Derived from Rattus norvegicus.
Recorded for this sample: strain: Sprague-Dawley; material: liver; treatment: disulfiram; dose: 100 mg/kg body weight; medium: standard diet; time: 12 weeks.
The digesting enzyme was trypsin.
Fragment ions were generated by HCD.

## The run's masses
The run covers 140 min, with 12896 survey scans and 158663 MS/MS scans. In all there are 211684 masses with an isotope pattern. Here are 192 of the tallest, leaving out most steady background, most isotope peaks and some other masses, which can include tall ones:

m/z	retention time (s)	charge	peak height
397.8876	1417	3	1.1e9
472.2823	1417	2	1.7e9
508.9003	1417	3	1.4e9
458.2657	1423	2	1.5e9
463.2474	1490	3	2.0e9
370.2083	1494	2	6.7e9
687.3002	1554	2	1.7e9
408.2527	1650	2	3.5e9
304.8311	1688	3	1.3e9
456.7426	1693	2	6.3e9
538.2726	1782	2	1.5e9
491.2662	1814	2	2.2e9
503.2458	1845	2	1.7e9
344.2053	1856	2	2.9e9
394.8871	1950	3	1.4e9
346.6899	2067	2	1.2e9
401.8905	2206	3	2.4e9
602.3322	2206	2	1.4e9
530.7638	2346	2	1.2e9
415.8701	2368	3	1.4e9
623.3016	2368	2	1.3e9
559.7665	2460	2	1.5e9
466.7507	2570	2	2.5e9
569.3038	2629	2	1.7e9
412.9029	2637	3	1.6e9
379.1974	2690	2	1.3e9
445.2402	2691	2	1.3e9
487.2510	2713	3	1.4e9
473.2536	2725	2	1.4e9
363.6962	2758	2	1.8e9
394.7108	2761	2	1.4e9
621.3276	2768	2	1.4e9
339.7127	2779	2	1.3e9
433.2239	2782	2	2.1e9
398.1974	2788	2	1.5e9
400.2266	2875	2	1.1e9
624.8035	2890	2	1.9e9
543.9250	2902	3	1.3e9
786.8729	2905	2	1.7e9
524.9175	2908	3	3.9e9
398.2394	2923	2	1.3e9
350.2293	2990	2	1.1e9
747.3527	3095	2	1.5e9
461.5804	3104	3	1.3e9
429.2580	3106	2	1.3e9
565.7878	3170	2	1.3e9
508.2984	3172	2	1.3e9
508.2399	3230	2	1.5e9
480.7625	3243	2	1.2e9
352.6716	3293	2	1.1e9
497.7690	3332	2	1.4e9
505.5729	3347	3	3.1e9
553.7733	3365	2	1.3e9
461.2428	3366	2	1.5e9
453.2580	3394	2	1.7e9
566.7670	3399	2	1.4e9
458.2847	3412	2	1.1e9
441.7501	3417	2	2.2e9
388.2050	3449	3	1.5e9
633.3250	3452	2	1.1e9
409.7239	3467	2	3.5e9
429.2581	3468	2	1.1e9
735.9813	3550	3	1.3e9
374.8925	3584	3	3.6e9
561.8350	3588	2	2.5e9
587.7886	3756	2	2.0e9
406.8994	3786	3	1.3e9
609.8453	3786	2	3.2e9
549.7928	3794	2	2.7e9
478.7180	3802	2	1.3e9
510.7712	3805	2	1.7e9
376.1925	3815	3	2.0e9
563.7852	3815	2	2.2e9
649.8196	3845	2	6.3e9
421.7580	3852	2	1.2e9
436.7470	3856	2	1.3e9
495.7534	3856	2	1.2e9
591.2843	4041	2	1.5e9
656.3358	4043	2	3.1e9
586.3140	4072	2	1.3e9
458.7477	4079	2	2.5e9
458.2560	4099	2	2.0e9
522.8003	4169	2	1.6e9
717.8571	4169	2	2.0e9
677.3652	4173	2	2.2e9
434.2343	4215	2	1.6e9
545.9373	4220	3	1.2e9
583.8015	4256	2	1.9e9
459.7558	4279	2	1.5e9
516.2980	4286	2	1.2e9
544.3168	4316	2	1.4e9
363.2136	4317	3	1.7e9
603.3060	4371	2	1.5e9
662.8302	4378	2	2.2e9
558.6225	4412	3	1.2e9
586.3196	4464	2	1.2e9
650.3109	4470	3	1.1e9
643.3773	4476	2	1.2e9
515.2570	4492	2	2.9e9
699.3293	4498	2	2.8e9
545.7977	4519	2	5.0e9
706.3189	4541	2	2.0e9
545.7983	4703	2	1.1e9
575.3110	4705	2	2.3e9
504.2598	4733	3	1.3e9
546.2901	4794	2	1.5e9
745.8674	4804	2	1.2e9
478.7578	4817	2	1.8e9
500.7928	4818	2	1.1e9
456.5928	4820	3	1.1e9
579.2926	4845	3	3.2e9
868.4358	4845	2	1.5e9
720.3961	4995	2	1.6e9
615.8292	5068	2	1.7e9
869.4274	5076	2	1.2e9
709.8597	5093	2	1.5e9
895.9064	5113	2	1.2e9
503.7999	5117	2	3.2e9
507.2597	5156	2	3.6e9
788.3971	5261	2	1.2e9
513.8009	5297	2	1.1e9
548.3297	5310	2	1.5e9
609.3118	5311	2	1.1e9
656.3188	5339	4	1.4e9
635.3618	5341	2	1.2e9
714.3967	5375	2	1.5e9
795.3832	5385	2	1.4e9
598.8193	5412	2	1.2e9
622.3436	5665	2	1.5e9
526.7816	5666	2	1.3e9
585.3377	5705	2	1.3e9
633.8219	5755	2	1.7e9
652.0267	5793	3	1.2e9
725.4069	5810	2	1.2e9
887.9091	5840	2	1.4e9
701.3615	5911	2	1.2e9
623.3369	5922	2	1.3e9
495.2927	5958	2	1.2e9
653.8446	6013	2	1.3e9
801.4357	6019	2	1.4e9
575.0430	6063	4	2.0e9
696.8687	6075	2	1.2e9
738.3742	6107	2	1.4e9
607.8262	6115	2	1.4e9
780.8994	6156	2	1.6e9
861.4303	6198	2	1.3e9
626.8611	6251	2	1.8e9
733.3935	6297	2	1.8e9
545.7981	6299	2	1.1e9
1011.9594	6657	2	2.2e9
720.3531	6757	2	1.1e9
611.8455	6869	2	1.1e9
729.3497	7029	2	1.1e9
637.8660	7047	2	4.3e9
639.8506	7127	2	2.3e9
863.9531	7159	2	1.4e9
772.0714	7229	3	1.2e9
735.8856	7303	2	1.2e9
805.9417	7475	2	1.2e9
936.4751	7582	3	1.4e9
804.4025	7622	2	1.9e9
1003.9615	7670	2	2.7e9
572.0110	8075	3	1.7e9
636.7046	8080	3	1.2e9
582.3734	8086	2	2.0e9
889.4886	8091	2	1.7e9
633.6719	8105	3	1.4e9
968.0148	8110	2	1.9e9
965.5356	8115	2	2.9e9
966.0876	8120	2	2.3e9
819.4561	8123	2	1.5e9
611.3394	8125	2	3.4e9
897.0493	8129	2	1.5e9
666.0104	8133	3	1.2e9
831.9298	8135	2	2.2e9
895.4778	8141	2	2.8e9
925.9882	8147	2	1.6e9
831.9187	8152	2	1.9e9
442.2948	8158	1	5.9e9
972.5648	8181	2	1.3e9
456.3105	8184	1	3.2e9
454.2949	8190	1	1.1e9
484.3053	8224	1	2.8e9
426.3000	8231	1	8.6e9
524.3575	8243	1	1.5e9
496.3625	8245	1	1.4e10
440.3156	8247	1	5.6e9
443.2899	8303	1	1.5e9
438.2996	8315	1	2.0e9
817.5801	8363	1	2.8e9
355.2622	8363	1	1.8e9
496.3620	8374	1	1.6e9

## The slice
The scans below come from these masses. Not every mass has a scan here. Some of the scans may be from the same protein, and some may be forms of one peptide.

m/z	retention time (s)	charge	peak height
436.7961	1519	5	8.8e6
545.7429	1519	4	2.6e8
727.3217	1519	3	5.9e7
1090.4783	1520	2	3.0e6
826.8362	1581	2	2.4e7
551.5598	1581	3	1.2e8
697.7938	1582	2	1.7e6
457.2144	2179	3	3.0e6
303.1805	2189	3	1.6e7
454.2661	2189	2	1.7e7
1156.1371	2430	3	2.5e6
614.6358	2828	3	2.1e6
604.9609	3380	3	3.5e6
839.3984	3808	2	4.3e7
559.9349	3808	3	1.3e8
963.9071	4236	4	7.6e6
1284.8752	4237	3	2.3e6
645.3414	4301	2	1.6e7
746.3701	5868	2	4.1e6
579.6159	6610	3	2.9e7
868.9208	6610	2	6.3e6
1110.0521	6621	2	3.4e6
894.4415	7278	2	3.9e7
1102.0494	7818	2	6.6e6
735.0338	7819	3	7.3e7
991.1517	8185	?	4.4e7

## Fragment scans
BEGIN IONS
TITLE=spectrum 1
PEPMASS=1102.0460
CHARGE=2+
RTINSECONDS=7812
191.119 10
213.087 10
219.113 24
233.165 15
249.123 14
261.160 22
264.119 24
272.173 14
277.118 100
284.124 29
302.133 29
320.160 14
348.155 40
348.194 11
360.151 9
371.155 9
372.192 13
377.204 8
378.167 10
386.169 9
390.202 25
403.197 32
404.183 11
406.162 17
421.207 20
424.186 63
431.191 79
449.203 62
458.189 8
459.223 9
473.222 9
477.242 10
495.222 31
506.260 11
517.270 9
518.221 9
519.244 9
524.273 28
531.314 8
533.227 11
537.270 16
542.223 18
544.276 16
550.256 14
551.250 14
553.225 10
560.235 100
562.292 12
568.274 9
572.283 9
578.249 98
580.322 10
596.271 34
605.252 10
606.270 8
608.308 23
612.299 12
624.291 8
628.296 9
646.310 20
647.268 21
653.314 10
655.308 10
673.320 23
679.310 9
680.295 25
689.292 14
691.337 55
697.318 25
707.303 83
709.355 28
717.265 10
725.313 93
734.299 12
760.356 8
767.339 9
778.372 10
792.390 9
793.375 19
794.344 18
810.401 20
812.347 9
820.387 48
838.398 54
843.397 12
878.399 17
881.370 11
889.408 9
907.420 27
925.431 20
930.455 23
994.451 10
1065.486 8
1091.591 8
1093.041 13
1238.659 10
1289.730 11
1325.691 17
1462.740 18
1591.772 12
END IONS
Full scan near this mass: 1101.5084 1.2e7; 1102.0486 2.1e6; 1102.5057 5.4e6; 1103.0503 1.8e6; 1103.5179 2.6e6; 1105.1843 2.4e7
Shortlist:
- [-17.0265]-QSGVKEEHSFTVMEFVLPR - probable, 90%
From: Alpha-1-inhibitor 3 (A1i3, P14046) (or a close relative)
Labelled peaks: 272.173 y2, 612.299 b6, 878.399 b8, 1091.591 y9, 1093.041 precursor-H2O^2+, 1238.659 y10, 1325.691 y11, 1462.740 y12

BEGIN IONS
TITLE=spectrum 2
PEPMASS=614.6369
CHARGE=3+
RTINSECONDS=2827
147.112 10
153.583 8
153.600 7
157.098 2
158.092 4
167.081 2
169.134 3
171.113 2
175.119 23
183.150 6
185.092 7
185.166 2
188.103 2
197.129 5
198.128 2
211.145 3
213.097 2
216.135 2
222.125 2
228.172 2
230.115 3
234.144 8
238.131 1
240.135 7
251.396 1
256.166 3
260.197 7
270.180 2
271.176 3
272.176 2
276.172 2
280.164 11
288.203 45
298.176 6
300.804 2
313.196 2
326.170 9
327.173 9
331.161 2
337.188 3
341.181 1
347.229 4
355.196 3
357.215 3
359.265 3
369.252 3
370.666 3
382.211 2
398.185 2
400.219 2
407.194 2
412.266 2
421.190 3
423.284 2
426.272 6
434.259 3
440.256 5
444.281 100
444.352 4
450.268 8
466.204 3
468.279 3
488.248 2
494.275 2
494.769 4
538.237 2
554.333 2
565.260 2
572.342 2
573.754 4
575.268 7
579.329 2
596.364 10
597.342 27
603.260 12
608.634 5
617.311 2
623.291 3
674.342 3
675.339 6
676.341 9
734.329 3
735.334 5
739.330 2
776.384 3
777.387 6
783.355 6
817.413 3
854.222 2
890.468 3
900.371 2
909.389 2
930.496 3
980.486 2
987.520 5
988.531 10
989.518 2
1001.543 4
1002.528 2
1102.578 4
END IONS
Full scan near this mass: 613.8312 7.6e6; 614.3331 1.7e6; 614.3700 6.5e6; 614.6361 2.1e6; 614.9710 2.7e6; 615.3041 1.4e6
Shortlist:
- [+57.0215]-HAEAHHTAYAVYSLSK - outside chance, 25%
- H[+57.0215]AEAHHTAYAVYSLSK - outside chance, 10%
- something else - favoured, 65%
Positional isomers that this scan does not fully resolve.
From: Alpha-1-inhibitor 3 (A1i3, P14046) (or a close relative), if the peptide is right
Labelled peaks for the leading candidate: 147.112 y1, 216.135 y2-H2O, 234.144 y2, 238.131 a2, 347.229 y3, 370.666 b6^2+, 421.190 b7^2+, 434.259 y4, 466.204 b4, 538.237 b9^2+, 573.754 b10^2+, 575.268 a5, 603.260 b5, 608.634 precursor-H2O^3+, 623.291 b11^2+, 739.330 b13-H2O^2+, 930.496 y8, 1001.543 y9, 1102.578 y10

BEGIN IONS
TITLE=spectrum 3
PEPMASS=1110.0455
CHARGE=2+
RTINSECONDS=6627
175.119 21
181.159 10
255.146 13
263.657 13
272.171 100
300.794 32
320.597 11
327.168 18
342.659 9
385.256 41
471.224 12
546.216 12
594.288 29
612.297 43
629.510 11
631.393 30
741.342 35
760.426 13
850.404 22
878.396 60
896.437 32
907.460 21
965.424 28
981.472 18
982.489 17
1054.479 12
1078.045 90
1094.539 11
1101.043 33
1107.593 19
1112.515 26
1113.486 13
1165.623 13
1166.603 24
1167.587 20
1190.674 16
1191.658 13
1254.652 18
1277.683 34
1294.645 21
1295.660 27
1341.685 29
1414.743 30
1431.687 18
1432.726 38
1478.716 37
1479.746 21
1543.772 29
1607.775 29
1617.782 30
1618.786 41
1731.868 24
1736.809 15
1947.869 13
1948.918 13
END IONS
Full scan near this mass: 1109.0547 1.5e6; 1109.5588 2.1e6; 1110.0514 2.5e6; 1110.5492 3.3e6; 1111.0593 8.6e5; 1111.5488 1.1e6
Compared with scan 1, the neutral mass is about 16.00 Da heavier. Recurring here: scan 1's b6, b8 and y2. Shifted by that mass: that scan's y9 to 1107.593, y10 to 1254.652, y11 to 1341.685.
Shortlist:
- [-17.0265]-QSGVKEEHSFTVM[+15.9949]EFVLPR - secure, 99%
From: Alpha-1-inhibitor 3 (A1i3, P14046) (or a close relative)
Labelled peaks: 175.119 y1, 255.146 y2-NH3, 272.171 y2, 385.256 y3, 594.288 b6-H2O, 612.297 b6, 631.393 y5, 741.342 b7, 760.426 y6, 850.404 a8, 878.396 b8, 907.460 y7, 965.424 b9, 982.489 y16^2+, 1078.045 precursor-CH4SO^2+, 1101.043 precursor-H2O^2+, 1107.593 y9, 1112.515 b10, 1254.652 y10, 1277.683 y11-CH4SO, 1341.685 y11, 1414.743 y12-CH4SO, 1607.775 y13, 1736.809 y14

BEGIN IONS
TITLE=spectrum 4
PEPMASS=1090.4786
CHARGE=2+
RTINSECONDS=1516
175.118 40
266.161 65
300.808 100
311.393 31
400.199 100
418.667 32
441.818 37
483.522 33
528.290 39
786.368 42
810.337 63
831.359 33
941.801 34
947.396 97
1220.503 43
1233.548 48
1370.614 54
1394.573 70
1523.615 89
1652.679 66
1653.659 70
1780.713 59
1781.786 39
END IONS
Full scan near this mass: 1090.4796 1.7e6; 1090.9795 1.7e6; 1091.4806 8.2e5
Shortlist:
- VYHKEESSC[+57.0215]IHSSC[+57.0215]TAER - probable, 90%
From: Alpha-1-inhibitor 3 (A1i3, P14046) (or a close relative)
Labelled peaks: 175.118 y1, 266.161 internal HK, 400.199 b3, 528.290 b4, 786.368 b6, 810.337 y7, 947.396 y8, 1220.503 y10, 1233.548 b10, 1370.614 b11, 1394.573 y12, 1523.615 y13

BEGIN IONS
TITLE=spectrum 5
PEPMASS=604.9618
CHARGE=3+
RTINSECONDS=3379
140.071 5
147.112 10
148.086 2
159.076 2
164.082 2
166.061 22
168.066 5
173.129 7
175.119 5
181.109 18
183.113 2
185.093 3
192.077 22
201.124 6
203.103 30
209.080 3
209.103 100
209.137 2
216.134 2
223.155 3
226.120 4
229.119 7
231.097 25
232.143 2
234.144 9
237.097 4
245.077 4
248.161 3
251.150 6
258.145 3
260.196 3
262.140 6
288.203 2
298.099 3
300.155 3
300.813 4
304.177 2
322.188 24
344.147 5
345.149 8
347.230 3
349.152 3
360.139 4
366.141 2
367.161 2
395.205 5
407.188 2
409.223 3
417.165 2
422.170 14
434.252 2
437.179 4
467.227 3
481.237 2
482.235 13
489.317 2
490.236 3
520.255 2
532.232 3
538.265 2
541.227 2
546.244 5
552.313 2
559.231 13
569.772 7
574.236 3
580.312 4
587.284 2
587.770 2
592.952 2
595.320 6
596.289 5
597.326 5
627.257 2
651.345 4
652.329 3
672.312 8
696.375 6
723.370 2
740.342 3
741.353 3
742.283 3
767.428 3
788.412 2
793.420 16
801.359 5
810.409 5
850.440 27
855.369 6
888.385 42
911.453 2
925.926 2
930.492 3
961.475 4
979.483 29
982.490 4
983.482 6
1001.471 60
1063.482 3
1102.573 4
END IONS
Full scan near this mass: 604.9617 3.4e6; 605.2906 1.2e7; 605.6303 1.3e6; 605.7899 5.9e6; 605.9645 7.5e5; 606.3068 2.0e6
Shortlist:
- [+27.9949]-HAEAHHTAYAVYSLSK - favoured, 70%
- something else - outside chance, 30%
From: Alpha-1-inhibitor 3 (A1i3, P14046) (or a close relative), if the peptide is right
Labelled peaks: 147.112 y1, 166.061 b1, 209.103 a2, 216.134 y2-H2O, 234.144 y2, 237.097 b2, 347.230 y3, 366.141 b3, 437.179 b4, 546.244 a5, 574.236 b5, 597.326 y5, 767.428 y7, 930.492 y8, 1102.573 y10

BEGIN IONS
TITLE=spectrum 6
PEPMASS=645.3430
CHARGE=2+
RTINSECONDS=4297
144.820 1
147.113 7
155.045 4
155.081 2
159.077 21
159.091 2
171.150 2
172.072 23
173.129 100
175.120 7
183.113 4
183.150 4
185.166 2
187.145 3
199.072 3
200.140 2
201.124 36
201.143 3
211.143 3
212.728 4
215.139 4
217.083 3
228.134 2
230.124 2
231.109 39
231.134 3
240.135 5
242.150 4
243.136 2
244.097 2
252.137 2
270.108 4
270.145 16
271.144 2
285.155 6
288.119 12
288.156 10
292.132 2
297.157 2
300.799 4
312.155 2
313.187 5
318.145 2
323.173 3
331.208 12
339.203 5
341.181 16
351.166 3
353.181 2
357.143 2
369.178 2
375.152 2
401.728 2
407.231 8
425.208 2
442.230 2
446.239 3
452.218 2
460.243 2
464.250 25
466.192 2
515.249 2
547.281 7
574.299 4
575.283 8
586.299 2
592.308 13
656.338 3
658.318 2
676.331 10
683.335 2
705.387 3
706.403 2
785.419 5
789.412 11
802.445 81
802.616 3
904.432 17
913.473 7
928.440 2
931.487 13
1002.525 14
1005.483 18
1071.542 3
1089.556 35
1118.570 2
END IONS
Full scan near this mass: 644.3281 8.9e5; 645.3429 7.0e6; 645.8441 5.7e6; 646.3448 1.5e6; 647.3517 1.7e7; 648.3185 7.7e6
Shortlist:
- SLSAEPIQGPYK - secure, 99%
From: Alpha-1-inhibitor 3 (A1i3, P14046) (or a close relative)
Labelled peaks: 147.113 y1, 155.081 internal GP, 159.077 internal SA, 173.129 a2, 183.113 b2-H2O, 183.150 internal PI-CO, 201.124 b2, 211.143 internal PI, 242.150 internal IQ, 270.108 internal SAE-H2O, 270.145 b3-H2O, 288.119 internal SAE, 288.156 b3, 318.145 internal GPY, 339.203 internal PIQ, 341.181 b4-H2O, 401.728 y7^2+, 407.231 y3, 446.239 y4-H2O, 464.250 y4, 575.283 y5-NH3, 592.308 y5, 656.338 internal PIQGPY, 705.387 y6, 785.419 y7-NH3, 802.445 y7, 913.473 y8-H2O, 931.487 y8, 1002.525 y9, 1071.542 y10-H2O, 1089.556 y10

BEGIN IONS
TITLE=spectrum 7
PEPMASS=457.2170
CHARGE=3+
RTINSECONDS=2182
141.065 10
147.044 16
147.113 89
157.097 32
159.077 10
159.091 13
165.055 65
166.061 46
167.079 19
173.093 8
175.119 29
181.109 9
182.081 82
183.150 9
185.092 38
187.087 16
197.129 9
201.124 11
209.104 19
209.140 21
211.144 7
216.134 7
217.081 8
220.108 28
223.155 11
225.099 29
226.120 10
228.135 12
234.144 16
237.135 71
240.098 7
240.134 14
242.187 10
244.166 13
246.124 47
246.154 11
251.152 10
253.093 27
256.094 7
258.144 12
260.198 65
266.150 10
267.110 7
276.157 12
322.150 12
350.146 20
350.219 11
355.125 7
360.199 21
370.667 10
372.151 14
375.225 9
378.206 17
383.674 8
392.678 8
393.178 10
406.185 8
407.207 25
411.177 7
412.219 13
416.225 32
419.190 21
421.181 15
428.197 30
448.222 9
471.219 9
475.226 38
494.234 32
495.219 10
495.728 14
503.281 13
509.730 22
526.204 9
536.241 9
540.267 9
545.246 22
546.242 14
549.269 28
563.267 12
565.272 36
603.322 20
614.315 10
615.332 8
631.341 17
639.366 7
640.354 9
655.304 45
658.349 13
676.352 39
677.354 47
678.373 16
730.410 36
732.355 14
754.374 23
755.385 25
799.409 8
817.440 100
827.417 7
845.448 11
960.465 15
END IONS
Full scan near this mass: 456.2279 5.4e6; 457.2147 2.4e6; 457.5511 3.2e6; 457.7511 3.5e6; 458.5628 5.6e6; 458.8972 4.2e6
Shortlist:
- HAEAHHTAYAVY - probable, 85%
- something else - outside chance, 15%
From: Alpha-1-inhibitor 3 (A1i3, P14046) (or a close relative)
Labelled peaks: 181.109 a2, 182.081 y1, 209.104 b2, 383.674 b7-H2O^2+, 392.678 b7^2+, 419.190 b8-H2O^2+, 428.197 b8^2+, 509.730 b9^2+, 536.241 b10-H2O^2+, 545.246 b10^2+, 546.242 b5

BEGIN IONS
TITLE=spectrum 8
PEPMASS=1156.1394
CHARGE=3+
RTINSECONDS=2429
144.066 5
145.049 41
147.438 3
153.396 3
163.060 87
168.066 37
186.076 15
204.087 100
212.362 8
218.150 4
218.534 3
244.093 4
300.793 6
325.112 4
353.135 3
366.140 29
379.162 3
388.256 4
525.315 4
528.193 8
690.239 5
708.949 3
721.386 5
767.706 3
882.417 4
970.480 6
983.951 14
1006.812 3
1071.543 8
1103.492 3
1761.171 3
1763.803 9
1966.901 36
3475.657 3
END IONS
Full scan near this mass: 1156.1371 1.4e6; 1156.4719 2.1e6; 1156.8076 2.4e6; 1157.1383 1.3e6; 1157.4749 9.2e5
Shortlist:
- DAGYTN[+1702.5813]ATTTDQHGLAK - probable, 90%
From: Alpha-1-inhibitor 3 (A1i3, P14046)
Labelled peaks: 144.066 HexNAc fragment, 168.066 HexNAc-2H2O, 186.076 HexNAc-H2O, 204.087 HexNAc, 218.150 y2, 244.093 b3, 366.140 HexHexNAc, 379.162 internal YTN, 388.256 y4, 525.315 y5, 528.193 Hex2HexNAc, 882.417 Y0^2+, 983.951 Y1^2+, 1071.543 y10, 1966.901 Y1

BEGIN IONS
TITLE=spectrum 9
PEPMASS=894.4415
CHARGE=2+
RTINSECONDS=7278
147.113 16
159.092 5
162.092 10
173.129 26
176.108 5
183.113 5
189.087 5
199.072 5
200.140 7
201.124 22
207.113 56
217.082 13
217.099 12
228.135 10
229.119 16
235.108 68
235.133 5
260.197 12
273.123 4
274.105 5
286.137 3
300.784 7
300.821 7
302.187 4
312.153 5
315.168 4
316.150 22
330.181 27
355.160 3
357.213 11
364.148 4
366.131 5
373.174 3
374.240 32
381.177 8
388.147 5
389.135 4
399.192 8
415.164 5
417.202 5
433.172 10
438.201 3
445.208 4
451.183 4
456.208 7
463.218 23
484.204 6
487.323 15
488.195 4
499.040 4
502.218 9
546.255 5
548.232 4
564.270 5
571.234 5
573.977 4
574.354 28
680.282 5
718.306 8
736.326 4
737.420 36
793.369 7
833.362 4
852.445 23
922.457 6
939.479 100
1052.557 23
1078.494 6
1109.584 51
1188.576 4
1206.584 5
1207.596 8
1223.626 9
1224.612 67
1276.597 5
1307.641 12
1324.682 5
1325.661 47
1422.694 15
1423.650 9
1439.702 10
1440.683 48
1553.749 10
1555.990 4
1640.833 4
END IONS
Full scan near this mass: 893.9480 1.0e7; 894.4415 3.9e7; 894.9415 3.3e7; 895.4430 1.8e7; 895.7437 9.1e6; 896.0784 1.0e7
Shortlist:
- FSIDTN[+0.9840]GISDYSLNIK - secure, 99%
From: Alpha-1-inhibitor 3 (A1i3, P14046)
Labelled peaks: 147.113 y1, 173.129 internal SI-CO, 183.113 internal SI-H2O, 189.087 internal DT-CO, 199.072 internal DT-H2O, 200.140 internal LN-CO, 201.124 internal SI, 207.113 a2, 217.082 internal DT, 217.099 b2-H2O, 228.135 internal LN, 229.119 internal ID, 235.108 b2, 260.197 y2, 274.105 internal TN[+0.9840]G, 315.168 internal SLN, 316.150 internal SID, 330.181 b3-H2O, 357.213 y3-NH3, 366.131 internal SDY, 373.174 internal N[+0.9840]GIS, 374.240 y3, 445.208 b4-H2O, 463.218 b4, 487.323 y4, 546.255 b5-H2O, 564.270 b5, 574.354 y5, 718.306 b7-H2O, 737.420 y6, 852.445 y7, 922.457 y8-NH3, 939.479 y8, 1052.557 y9, 1109.584 y10, 1224.612 y11, 1307.641 y12-H2O, 1325.661 y12, 1423.650 y13-NH3, 1440.683 y13

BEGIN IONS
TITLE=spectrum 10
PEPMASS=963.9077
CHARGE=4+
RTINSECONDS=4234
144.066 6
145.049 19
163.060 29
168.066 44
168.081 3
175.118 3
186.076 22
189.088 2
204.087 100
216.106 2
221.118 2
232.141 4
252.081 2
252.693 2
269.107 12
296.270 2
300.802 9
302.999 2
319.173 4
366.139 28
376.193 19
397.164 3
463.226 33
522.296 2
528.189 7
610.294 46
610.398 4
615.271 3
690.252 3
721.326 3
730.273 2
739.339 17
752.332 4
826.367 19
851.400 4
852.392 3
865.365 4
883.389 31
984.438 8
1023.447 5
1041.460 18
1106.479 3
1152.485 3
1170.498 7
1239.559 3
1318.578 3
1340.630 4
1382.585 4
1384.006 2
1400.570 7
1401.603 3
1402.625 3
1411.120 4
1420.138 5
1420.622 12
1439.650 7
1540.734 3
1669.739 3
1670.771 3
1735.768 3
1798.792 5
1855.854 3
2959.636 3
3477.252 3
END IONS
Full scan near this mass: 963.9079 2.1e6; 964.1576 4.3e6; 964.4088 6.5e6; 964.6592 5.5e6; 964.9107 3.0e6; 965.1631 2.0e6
Shortlist:
- MHQAFHVN[+1216.4229]ATVTEEGTGSEFSGSGR - probable, 90%
From: Alpha-1-inhibitor 3 (A1i3, P14046) (or a close relative)
Labelled peaks: 144.066 HexNAc fragment, 168.066 HexNAc-2H2O, 175.118 y1, 186.076 HexNAc-H2O, 204.087 HexNAc, 232.141 y2, 269.107 b2, 319.173 y3, 366.139 HexHexNAc, 376.193 y4, 397.164 b3, 463.226 y5, 528.189 Hex2HexNAc, 610.294 y6, 615.271 b5, 721.326 y7-H2O, 739.339 y7, 752.332 b6, 826.367 y8, 851.400 b7, 883.389 y9, 984.438 y10, 1023.447 y11-H2O, 1041.460 y11, 1152.485 y12-H2O, 1170.498 y12, 1318.578 Y0^2+, 1382.585 y14-H2O, 1420.138 Y1^2+, 1735.768 b16-H2O

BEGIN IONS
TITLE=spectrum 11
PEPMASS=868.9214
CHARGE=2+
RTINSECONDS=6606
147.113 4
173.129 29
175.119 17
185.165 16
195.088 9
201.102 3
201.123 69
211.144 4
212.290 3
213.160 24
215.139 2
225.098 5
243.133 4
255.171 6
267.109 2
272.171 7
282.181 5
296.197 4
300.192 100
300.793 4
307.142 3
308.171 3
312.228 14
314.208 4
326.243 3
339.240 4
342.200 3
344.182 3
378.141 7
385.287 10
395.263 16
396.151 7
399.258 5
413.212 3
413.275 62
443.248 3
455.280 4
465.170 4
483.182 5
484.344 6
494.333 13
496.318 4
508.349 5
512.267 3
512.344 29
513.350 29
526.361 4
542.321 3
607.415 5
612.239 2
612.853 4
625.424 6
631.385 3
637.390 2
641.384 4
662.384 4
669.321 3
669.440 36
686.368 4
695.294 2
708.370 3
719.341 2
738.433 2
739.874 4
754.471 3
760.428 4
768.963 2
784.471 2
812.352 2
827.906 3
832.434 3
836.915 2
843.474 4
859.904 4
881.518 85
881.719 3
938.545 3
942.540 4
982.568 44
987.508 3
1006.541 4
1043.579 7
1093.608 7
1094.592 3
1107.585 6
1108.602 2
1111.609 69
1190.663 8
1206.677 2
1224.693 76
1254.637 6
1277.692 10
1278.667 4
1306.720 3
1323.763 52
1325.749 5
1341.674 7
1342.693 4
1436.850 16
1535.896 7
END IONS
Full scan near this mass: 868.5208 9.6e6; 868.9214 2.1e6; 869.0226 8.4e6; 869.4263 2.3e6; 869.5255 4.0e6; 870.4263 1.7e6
Against scan 3, this peptide measures about 482.25 Da lighter. Recurring here: that scan's y1, y2, y5, y6, y9, y10 and y11. Shifted by that mass: that scan's b8 to 396.151 (b3 here), b9 to 483.182 (b4 here).
Shortlist:
- EEHSFTVM[+15.9949]EFVLPR - probable, 90%
From: Alpha-1-inhibitor 3 (A1i3, P14046) (or a close relative)
Labelled peaks: 175.119 y1, 272.171 y2, 378.141 b3-H2O, 396.151 b3, 465.170 b4-H2O, 483.182 b4, 612.239 b5-H2O, 631.385 y5, 739.874 y12^2+, 760.428 y6, 812.352 b7-H2O, 836.915 precursor-CH4SO^2+, 843.474 y7-CH4SO, 859.904 precursor-H2O^2+, 942.540 y8-CH4SO, 1006.541 y8, 1043.579 y9-CH4SO, 1107.585 y9, 1254.637 y10, 1277.692 y11-CH4SO, 1341.674 y11
Likely interfering peptide: TVVIVIETPDGVPIKR [z=2] - 201.123 b2, 300.192 b3, 413.275 b4, 512.344 b5, 513.350 y4, 625.424 b6, 669.440 y6, 754.471 b7, 784.471 y7, 881.518 y8, 982.568 y9, 1111.609 y10, 1224.693 y11, 1323.763 y12, 1436.850 y13

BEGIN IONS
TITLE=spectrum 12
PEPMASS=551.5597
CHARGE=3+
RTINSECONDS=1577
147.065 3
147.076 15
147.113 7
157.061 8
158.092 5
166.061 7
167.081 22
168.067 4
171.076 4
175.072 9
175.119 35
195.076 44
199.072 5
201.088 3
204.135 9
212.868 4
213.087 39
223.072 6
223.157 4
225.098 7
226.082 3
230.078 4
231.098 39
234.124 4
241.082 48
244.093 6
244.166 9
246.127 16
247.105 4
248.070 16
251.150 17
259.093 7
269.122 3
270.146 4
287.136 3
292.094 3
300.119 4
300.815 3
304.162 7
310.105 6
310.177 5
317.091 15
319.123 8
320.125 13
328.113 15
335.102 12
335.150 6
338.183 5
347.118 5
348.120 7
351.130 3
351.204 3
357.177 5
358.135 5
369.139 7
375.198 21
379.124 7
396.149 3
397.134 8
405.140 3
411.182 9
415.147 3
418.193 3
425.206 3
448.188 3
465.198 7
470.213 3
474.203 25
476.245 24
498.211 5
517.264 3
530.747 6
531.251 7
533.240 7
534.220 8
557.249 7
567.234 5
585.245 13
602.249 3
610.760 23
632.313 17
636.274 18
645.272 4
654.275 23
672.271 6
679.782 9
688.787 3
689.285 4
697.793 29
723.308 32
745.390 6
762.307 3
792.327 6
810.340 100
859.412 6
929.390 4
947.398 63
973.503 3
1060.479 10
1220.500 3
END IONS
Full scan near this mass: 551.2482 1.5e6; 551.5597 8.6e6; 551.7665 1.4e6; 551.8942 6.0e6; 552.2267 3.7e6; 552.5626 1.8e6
Against scan 4, this peptide measures about 527.29 Da lighter. The peaks in common include scan 4's y1, y7 and y8.
Shortlist:
- EESSC[+57.0215]IHSSC[+57.0215]TAER - secure, 99%
From: Alpha-1-inhibitor 3 (A1i3, P14046) (or a close relative)
Labelled peaks: 147.076 internal SS-CO, 157.061 internal SS-H2O, 158.092 y1-NH3, 175.072 internal SS, 175.119 y1, 201.088 internal AE, 223.157 internal IH-CO, 225.098 internal HS, 231.098 a2, 241.082 b2-H2O, 248.070 internal SC[+57.0215], 251.150 internal IH, 259.093 b2, 287.136 y2-NH3, 304.162 y2, 317.091 internal SSC[+57.0215]-H2O, 328.113 b3-H2O, 335.102 internal SSC[+57.0215], 338.183 internal IHS, 375.198 y3, 411.182 internal C[+57.0215]IH, 415.147 b4-H2O, 448.188 internal SSC[+57.0215]I, 465.198 y8-H2O^2+, 474.203 y8^2+, 476.245 y4, 498.211 internal SC[+57.0215]IH, 530.747 y9^2+, 531.251 y9^2+ isotope, 602.249 y10-NH3^2+, 610.760 y10^2+, 636.274 y5, 645.272 y11-H2O^2+, 654.275 y11^2+, 688.787 y12-H2O^2+, 689.285 y12-NH3^2+, 697.793 y12^2+, 723.308 y6, 762.307 y13^2+, 792.327 y7-H2O, 810.340 y7, 929.390 y8-H2O, 947.398 y8, 1060.479 y9

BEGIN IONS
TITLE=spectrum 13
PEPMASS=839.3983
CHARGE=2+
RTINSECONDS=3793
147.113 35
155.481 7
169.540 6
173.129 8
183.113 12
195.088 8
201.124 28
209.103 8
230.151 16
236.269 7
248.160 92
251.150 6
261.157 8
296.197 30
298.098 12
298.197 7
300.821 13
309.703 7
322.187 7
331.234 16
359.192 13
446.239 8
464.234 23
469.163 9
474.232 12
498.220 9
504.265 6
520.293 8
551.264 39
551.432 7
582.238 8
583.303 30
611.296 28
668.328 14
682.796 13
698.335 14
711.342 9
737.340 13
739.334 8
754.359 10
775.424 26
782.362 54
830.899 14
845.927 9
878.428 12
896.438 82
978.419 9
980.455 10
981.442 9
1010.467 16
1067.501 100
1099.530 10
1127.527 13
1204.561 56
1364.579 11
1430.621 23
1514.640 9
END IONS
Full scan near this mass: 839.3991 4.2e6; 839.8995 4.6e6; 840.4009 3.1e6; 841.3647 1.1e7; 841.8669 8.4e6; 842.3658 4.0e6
Shortlist:
- ISLC[+57.0215]HGNPTFSSETK - secure, 99%
From: Alpha-1-inhibitor 3 (A1i3, P14046)
Labelled peaks: 147.113 y1, 173.129 a2, 183.113 b2-H2O, 195.088 internal HG, 201.124 b2, 230.151 y2-H2O, 248.160 y2, 296.197 b3-H2O, 298.098 internal C[+57.0215]H, 359.192 y3-H2O, 446.239 a4, 464.234 y4, 469.163 internal C[+57.0215]HGN, 474.232 b4, 551.264 y5, 583.303 a5, 611.296 b5, 668.328 b6, 682.796 y12^2+, 698.335 y6, 739.334 y13^2+, 754.359 a7, 782.362 b7, 830.899 precursor-NH3^2+, 878.428 y8-H2O, 896.438 y8, 980.455 b9, 1010.467 y9, 1067.501 y10, 1099.530 a10, 1127.527 b10, 1204.561 y11, 1364.579 y12, 1430.621 b13, 1514.640 b14-NH3

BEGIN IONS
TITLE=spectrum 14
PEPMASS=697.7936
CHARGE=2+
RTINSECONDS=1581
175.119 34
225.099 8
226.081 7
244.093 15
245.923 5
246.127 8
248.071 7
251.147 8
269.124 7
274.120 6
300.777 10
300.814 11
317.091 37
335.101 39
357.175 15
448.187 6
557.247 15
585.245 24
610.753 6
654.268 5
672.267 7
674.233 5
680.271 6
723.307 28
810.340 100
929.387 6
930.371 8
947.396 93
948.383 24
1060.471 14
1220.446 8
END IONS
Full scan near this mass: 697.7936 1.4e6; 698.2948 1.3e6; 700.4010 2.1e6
Compared with scan 12, this peptide measures about 258.08 Da lighter. The two peak together, so the shorter may have broken off the longer in the ion source. Recurring here: scan 12's y1, y6, y7, y8, y9, y10^2+ and y11^2+.
Shortlist:
- SSC[+57.0215]IHSSC[+57.0215]TAER - secure, 99%
From: Alpha-1-inhibitor 3 (A1i3, P14046) (or a close relative)
Labelled peaks: 175.119 y1, 225.099 internal HS, 246.127 internal C[+57.0215]I-CO, 248.071 internal SC[+57.0215], 251.147 internal IH, 274.120 internal C[+57.0215]I, 317.091 b3-H2O, 335.101 b3, 448.187 b4, 557.247 a5, 585.245 b5, 610.753 y10^2+, 654.268 y11^2+, 672.267 b6, 723.307 y6, 810.340 y7, 929.387 y8-H2O, 930.371 y8-NH3, 947.396 y8, 1060.471 y9, 1220.446 b11

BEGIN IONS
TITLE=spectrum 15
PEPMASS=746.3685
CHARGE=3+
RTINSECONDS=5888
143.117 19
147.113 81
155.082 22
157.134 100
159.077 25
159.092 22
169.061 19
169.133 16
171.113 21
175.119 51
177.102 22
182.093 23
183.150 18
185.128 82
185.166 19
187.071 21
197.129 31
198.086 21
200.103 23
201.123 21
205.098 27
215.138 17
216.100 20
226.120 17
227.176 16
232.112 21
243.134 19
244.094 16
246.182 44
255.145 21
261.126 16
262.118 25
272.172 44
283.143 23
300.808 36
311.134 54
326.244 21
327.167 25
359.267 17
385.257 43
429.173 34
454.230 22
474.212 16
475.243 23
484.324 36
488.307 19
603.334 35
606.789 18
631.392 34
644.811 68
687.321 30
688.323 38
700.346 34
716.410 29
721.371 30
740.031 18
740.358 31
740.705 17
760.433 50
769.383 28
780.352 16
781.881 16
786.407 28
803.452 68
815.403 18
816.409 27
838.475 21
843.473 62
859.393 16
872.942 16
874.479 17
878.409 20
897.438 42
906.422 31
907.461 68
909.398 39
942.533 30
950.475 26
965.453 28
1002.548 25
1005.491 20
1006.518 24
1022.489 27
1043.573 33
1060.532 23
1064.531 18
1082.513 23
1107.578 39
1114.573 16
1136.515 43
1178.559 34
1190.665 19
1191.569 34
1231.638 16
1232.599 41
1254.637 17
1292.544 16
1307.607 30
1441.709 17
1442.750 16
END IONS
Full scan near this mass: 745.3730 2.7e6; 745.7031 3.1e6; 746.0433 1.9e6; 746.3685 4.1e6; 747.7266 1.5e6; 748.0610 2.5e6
Shortlist:
- QSGVKEEHSFTVM[+15.9949]EFVLPR via the M+1 peak - favoured, 75%
- Q[+0.9840]SGVKEEHSFTVM[+15.9949]EFVLPR - outside chance, 15%
The extra dalton could be deamidation or an isotope peak.
From: Alpha-1-inhibitor 3 (A1i3, P14046) (or a close relative)
Labelled peaks for the leading candidate: 175.119 y1, 198.086 b2-H2O, 216.100 b2, 255.145 y2-NH3, 272.172 y2, 385.257 y3, 454.230 y7^2+, 484.324 y4, 606.789 b11-H2O^2+, 631.392 y5, 740.031 precursor-H2O^3+, 740.358 precursor-NH3^3+, 760.433 y6, 843.473 y7-CH4SO, 878.409 b8-NH3, 907.461 y7, 942.533 y8-CH4SO, 1022.489 b18-H2O^2+, 1107.578 y9, 1254.637 y10

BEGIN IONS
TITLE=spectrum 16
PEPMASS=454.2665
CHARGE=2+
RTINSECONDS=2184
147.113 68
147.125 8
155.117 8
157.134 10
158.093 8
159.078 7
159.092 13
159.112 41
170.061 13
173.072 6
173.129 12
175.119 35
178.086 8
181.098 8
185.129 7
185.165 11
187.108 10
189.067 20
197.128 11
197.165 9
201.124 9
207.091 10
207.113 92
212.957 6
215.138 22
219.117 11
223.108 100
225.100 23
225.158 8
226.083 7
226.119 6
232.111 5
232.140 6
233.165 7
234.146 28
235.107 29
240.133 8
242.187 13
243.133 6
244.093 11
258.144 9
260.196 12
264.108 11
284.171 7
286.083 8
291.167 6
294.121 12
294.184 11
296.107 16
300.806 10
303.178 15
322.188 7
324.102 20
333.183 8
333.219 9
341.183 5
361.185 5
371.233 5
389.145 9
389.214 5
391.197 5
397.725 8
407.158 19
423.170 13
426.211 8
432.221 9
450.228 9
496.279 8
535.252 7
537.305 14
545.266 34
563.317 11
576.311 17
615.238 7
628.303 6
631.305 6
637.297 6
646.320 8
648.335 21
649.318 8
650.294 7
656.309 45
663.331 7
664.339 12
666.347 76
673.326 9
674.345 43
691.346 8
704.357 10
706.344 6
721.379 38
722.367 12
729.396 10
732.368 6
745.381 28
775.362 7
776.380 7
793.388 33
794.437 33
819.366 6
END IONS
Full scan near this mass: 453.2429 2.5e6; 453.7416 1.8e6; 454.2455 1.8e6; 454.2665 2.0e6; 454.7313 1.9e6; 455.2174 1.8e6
Shortlist:
- LKENYLK - probable, 95%
From: Alpha-1-inhibitor 3 (A1i3, P14046) (or a close relative)
Labelled peaks: 147.113 y1, 225.158 b2-NH3, 242.187 b2, 260.196 y2, 371.233 b3, 389.214 y6-NH3^2+, 397.725 y6^2+, 537.305 y4, 631.305 b5-NH3, 648.335 b5, 649.318 y5-NH3, 666.347 y5, 794.437 y6

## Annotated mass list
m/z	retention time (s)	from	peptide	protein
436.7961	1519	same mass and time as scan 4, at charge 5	VYHKEESSC[+57.0215]IHSSC[+57.0215]TAER	A1i3 (or a close relative)
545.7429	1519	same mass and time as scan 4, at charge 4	VYHKEESSC[+57.0215]IHSSC[+57.0215]TAER	A1i3 (or a close relative)
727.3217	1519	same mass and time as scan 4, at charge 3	VYHKEESSC[+57.0215]IHSSC[+57.0215]TAER	A1i3 (or a close relative)
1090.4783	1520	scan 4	VYHKEESSC[+57.0215]IHSSC[+57.0215]TAER	A1i3 (or a close relative)
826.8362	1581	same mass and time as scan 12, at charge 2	EESSC[+57.0215]IHSSC[+57.0215]TAER	A1i3 (or a close relative)
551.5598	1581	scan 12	EESSC[+57.0215]IHSSC[+57.0215]TAER	A1i3 (or a close relative)
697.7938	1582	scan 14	SSC[+57.0215]IHSSC[+57.0215]TAER	A1i3 (or a close relative)
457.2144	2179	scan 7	HAEAHHTAYAVY	A1i3 (or a close relative)
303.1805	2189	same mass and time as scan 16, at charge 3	LKENYLK	A1i3 (or a close relative)
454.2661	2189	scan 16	LKENYLK	A1i3 (or a close relative)
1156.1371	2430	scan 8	DAGYTN[+1702.5813]ATTTDQHGLAK	A1i3
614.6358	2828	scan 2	[+57.0215]-HAEAHHTAYAVYSLSK (only a guess)	A1i3 (or a close relative), if the peptide is right
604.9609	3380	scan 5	[+27.9949]-HAEAHHTAYAVYSLSK (uncertain)	A1i3 (or a close relative), if the peptide is right
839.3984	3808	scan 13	ISLC[+57.0215]HGNPTFSSETK	A1i3
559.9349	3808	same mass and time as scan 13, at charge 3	ISLC[+57.0215]HGNPTFSSETK	A1i3
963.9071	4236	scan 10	MHQAFHVN[+1216.4229]ATVTEEGTGSEFSGSGR	A1i3 (or a close relative)
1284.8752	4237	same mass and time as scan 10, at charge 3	MHQAFHVN[+1216.4229]ATVTEEGTGSEFSGSGR	A1i3 (or a close relative)
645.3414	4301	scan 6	SLSAEPIQGPYK	A1i3 (or a close relative)
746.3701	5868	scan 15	QSGVKEEHSFTVM[+15.9949]EFVLPR via the M+1 peak (uncertain)	A1i3 (or a close relative)
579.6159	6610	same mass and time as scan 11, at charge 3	EEHSFTVM[+15.9949]EFVLPR	A1i3 (or a close relative)
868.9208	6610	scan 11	EEHSFTVM[+15.9949]EFVLPR	A1i3 (or a close relative)
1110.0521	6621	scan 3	[-17.0265]-QSGVKEEHSFTVM[+15.9949]EFVLPR	A1i3 (or a close relative)
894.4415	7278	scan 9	FSIDTN[+0.9840]GISDYSLNIK	A1i3
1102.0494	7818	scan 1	[-17.0265]-QSGVKEEHSFTVMEFVLPR	A1i3 (or a close relative)
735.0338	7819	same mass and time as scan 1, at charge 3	[-17.0265]-QSGVKEEHSFTVMEFVLPR	A1i3 (or a close relative)
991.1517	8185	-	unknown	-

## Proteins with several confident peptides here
- Scans 1, 3, 4, 6, 7, 8, 9, 10, 11, 12, 13, 14, 15 and 16: 12 peptides of Alpha-1-inhibitor 3 (A1i3, P14046). These scans cover residues 193-204, 210-228, 266-280, 307-338 and 388-450 of its 1477 residues. 9 of the peptides could also come from a close relative. Scans 2 and 5 may belong here too.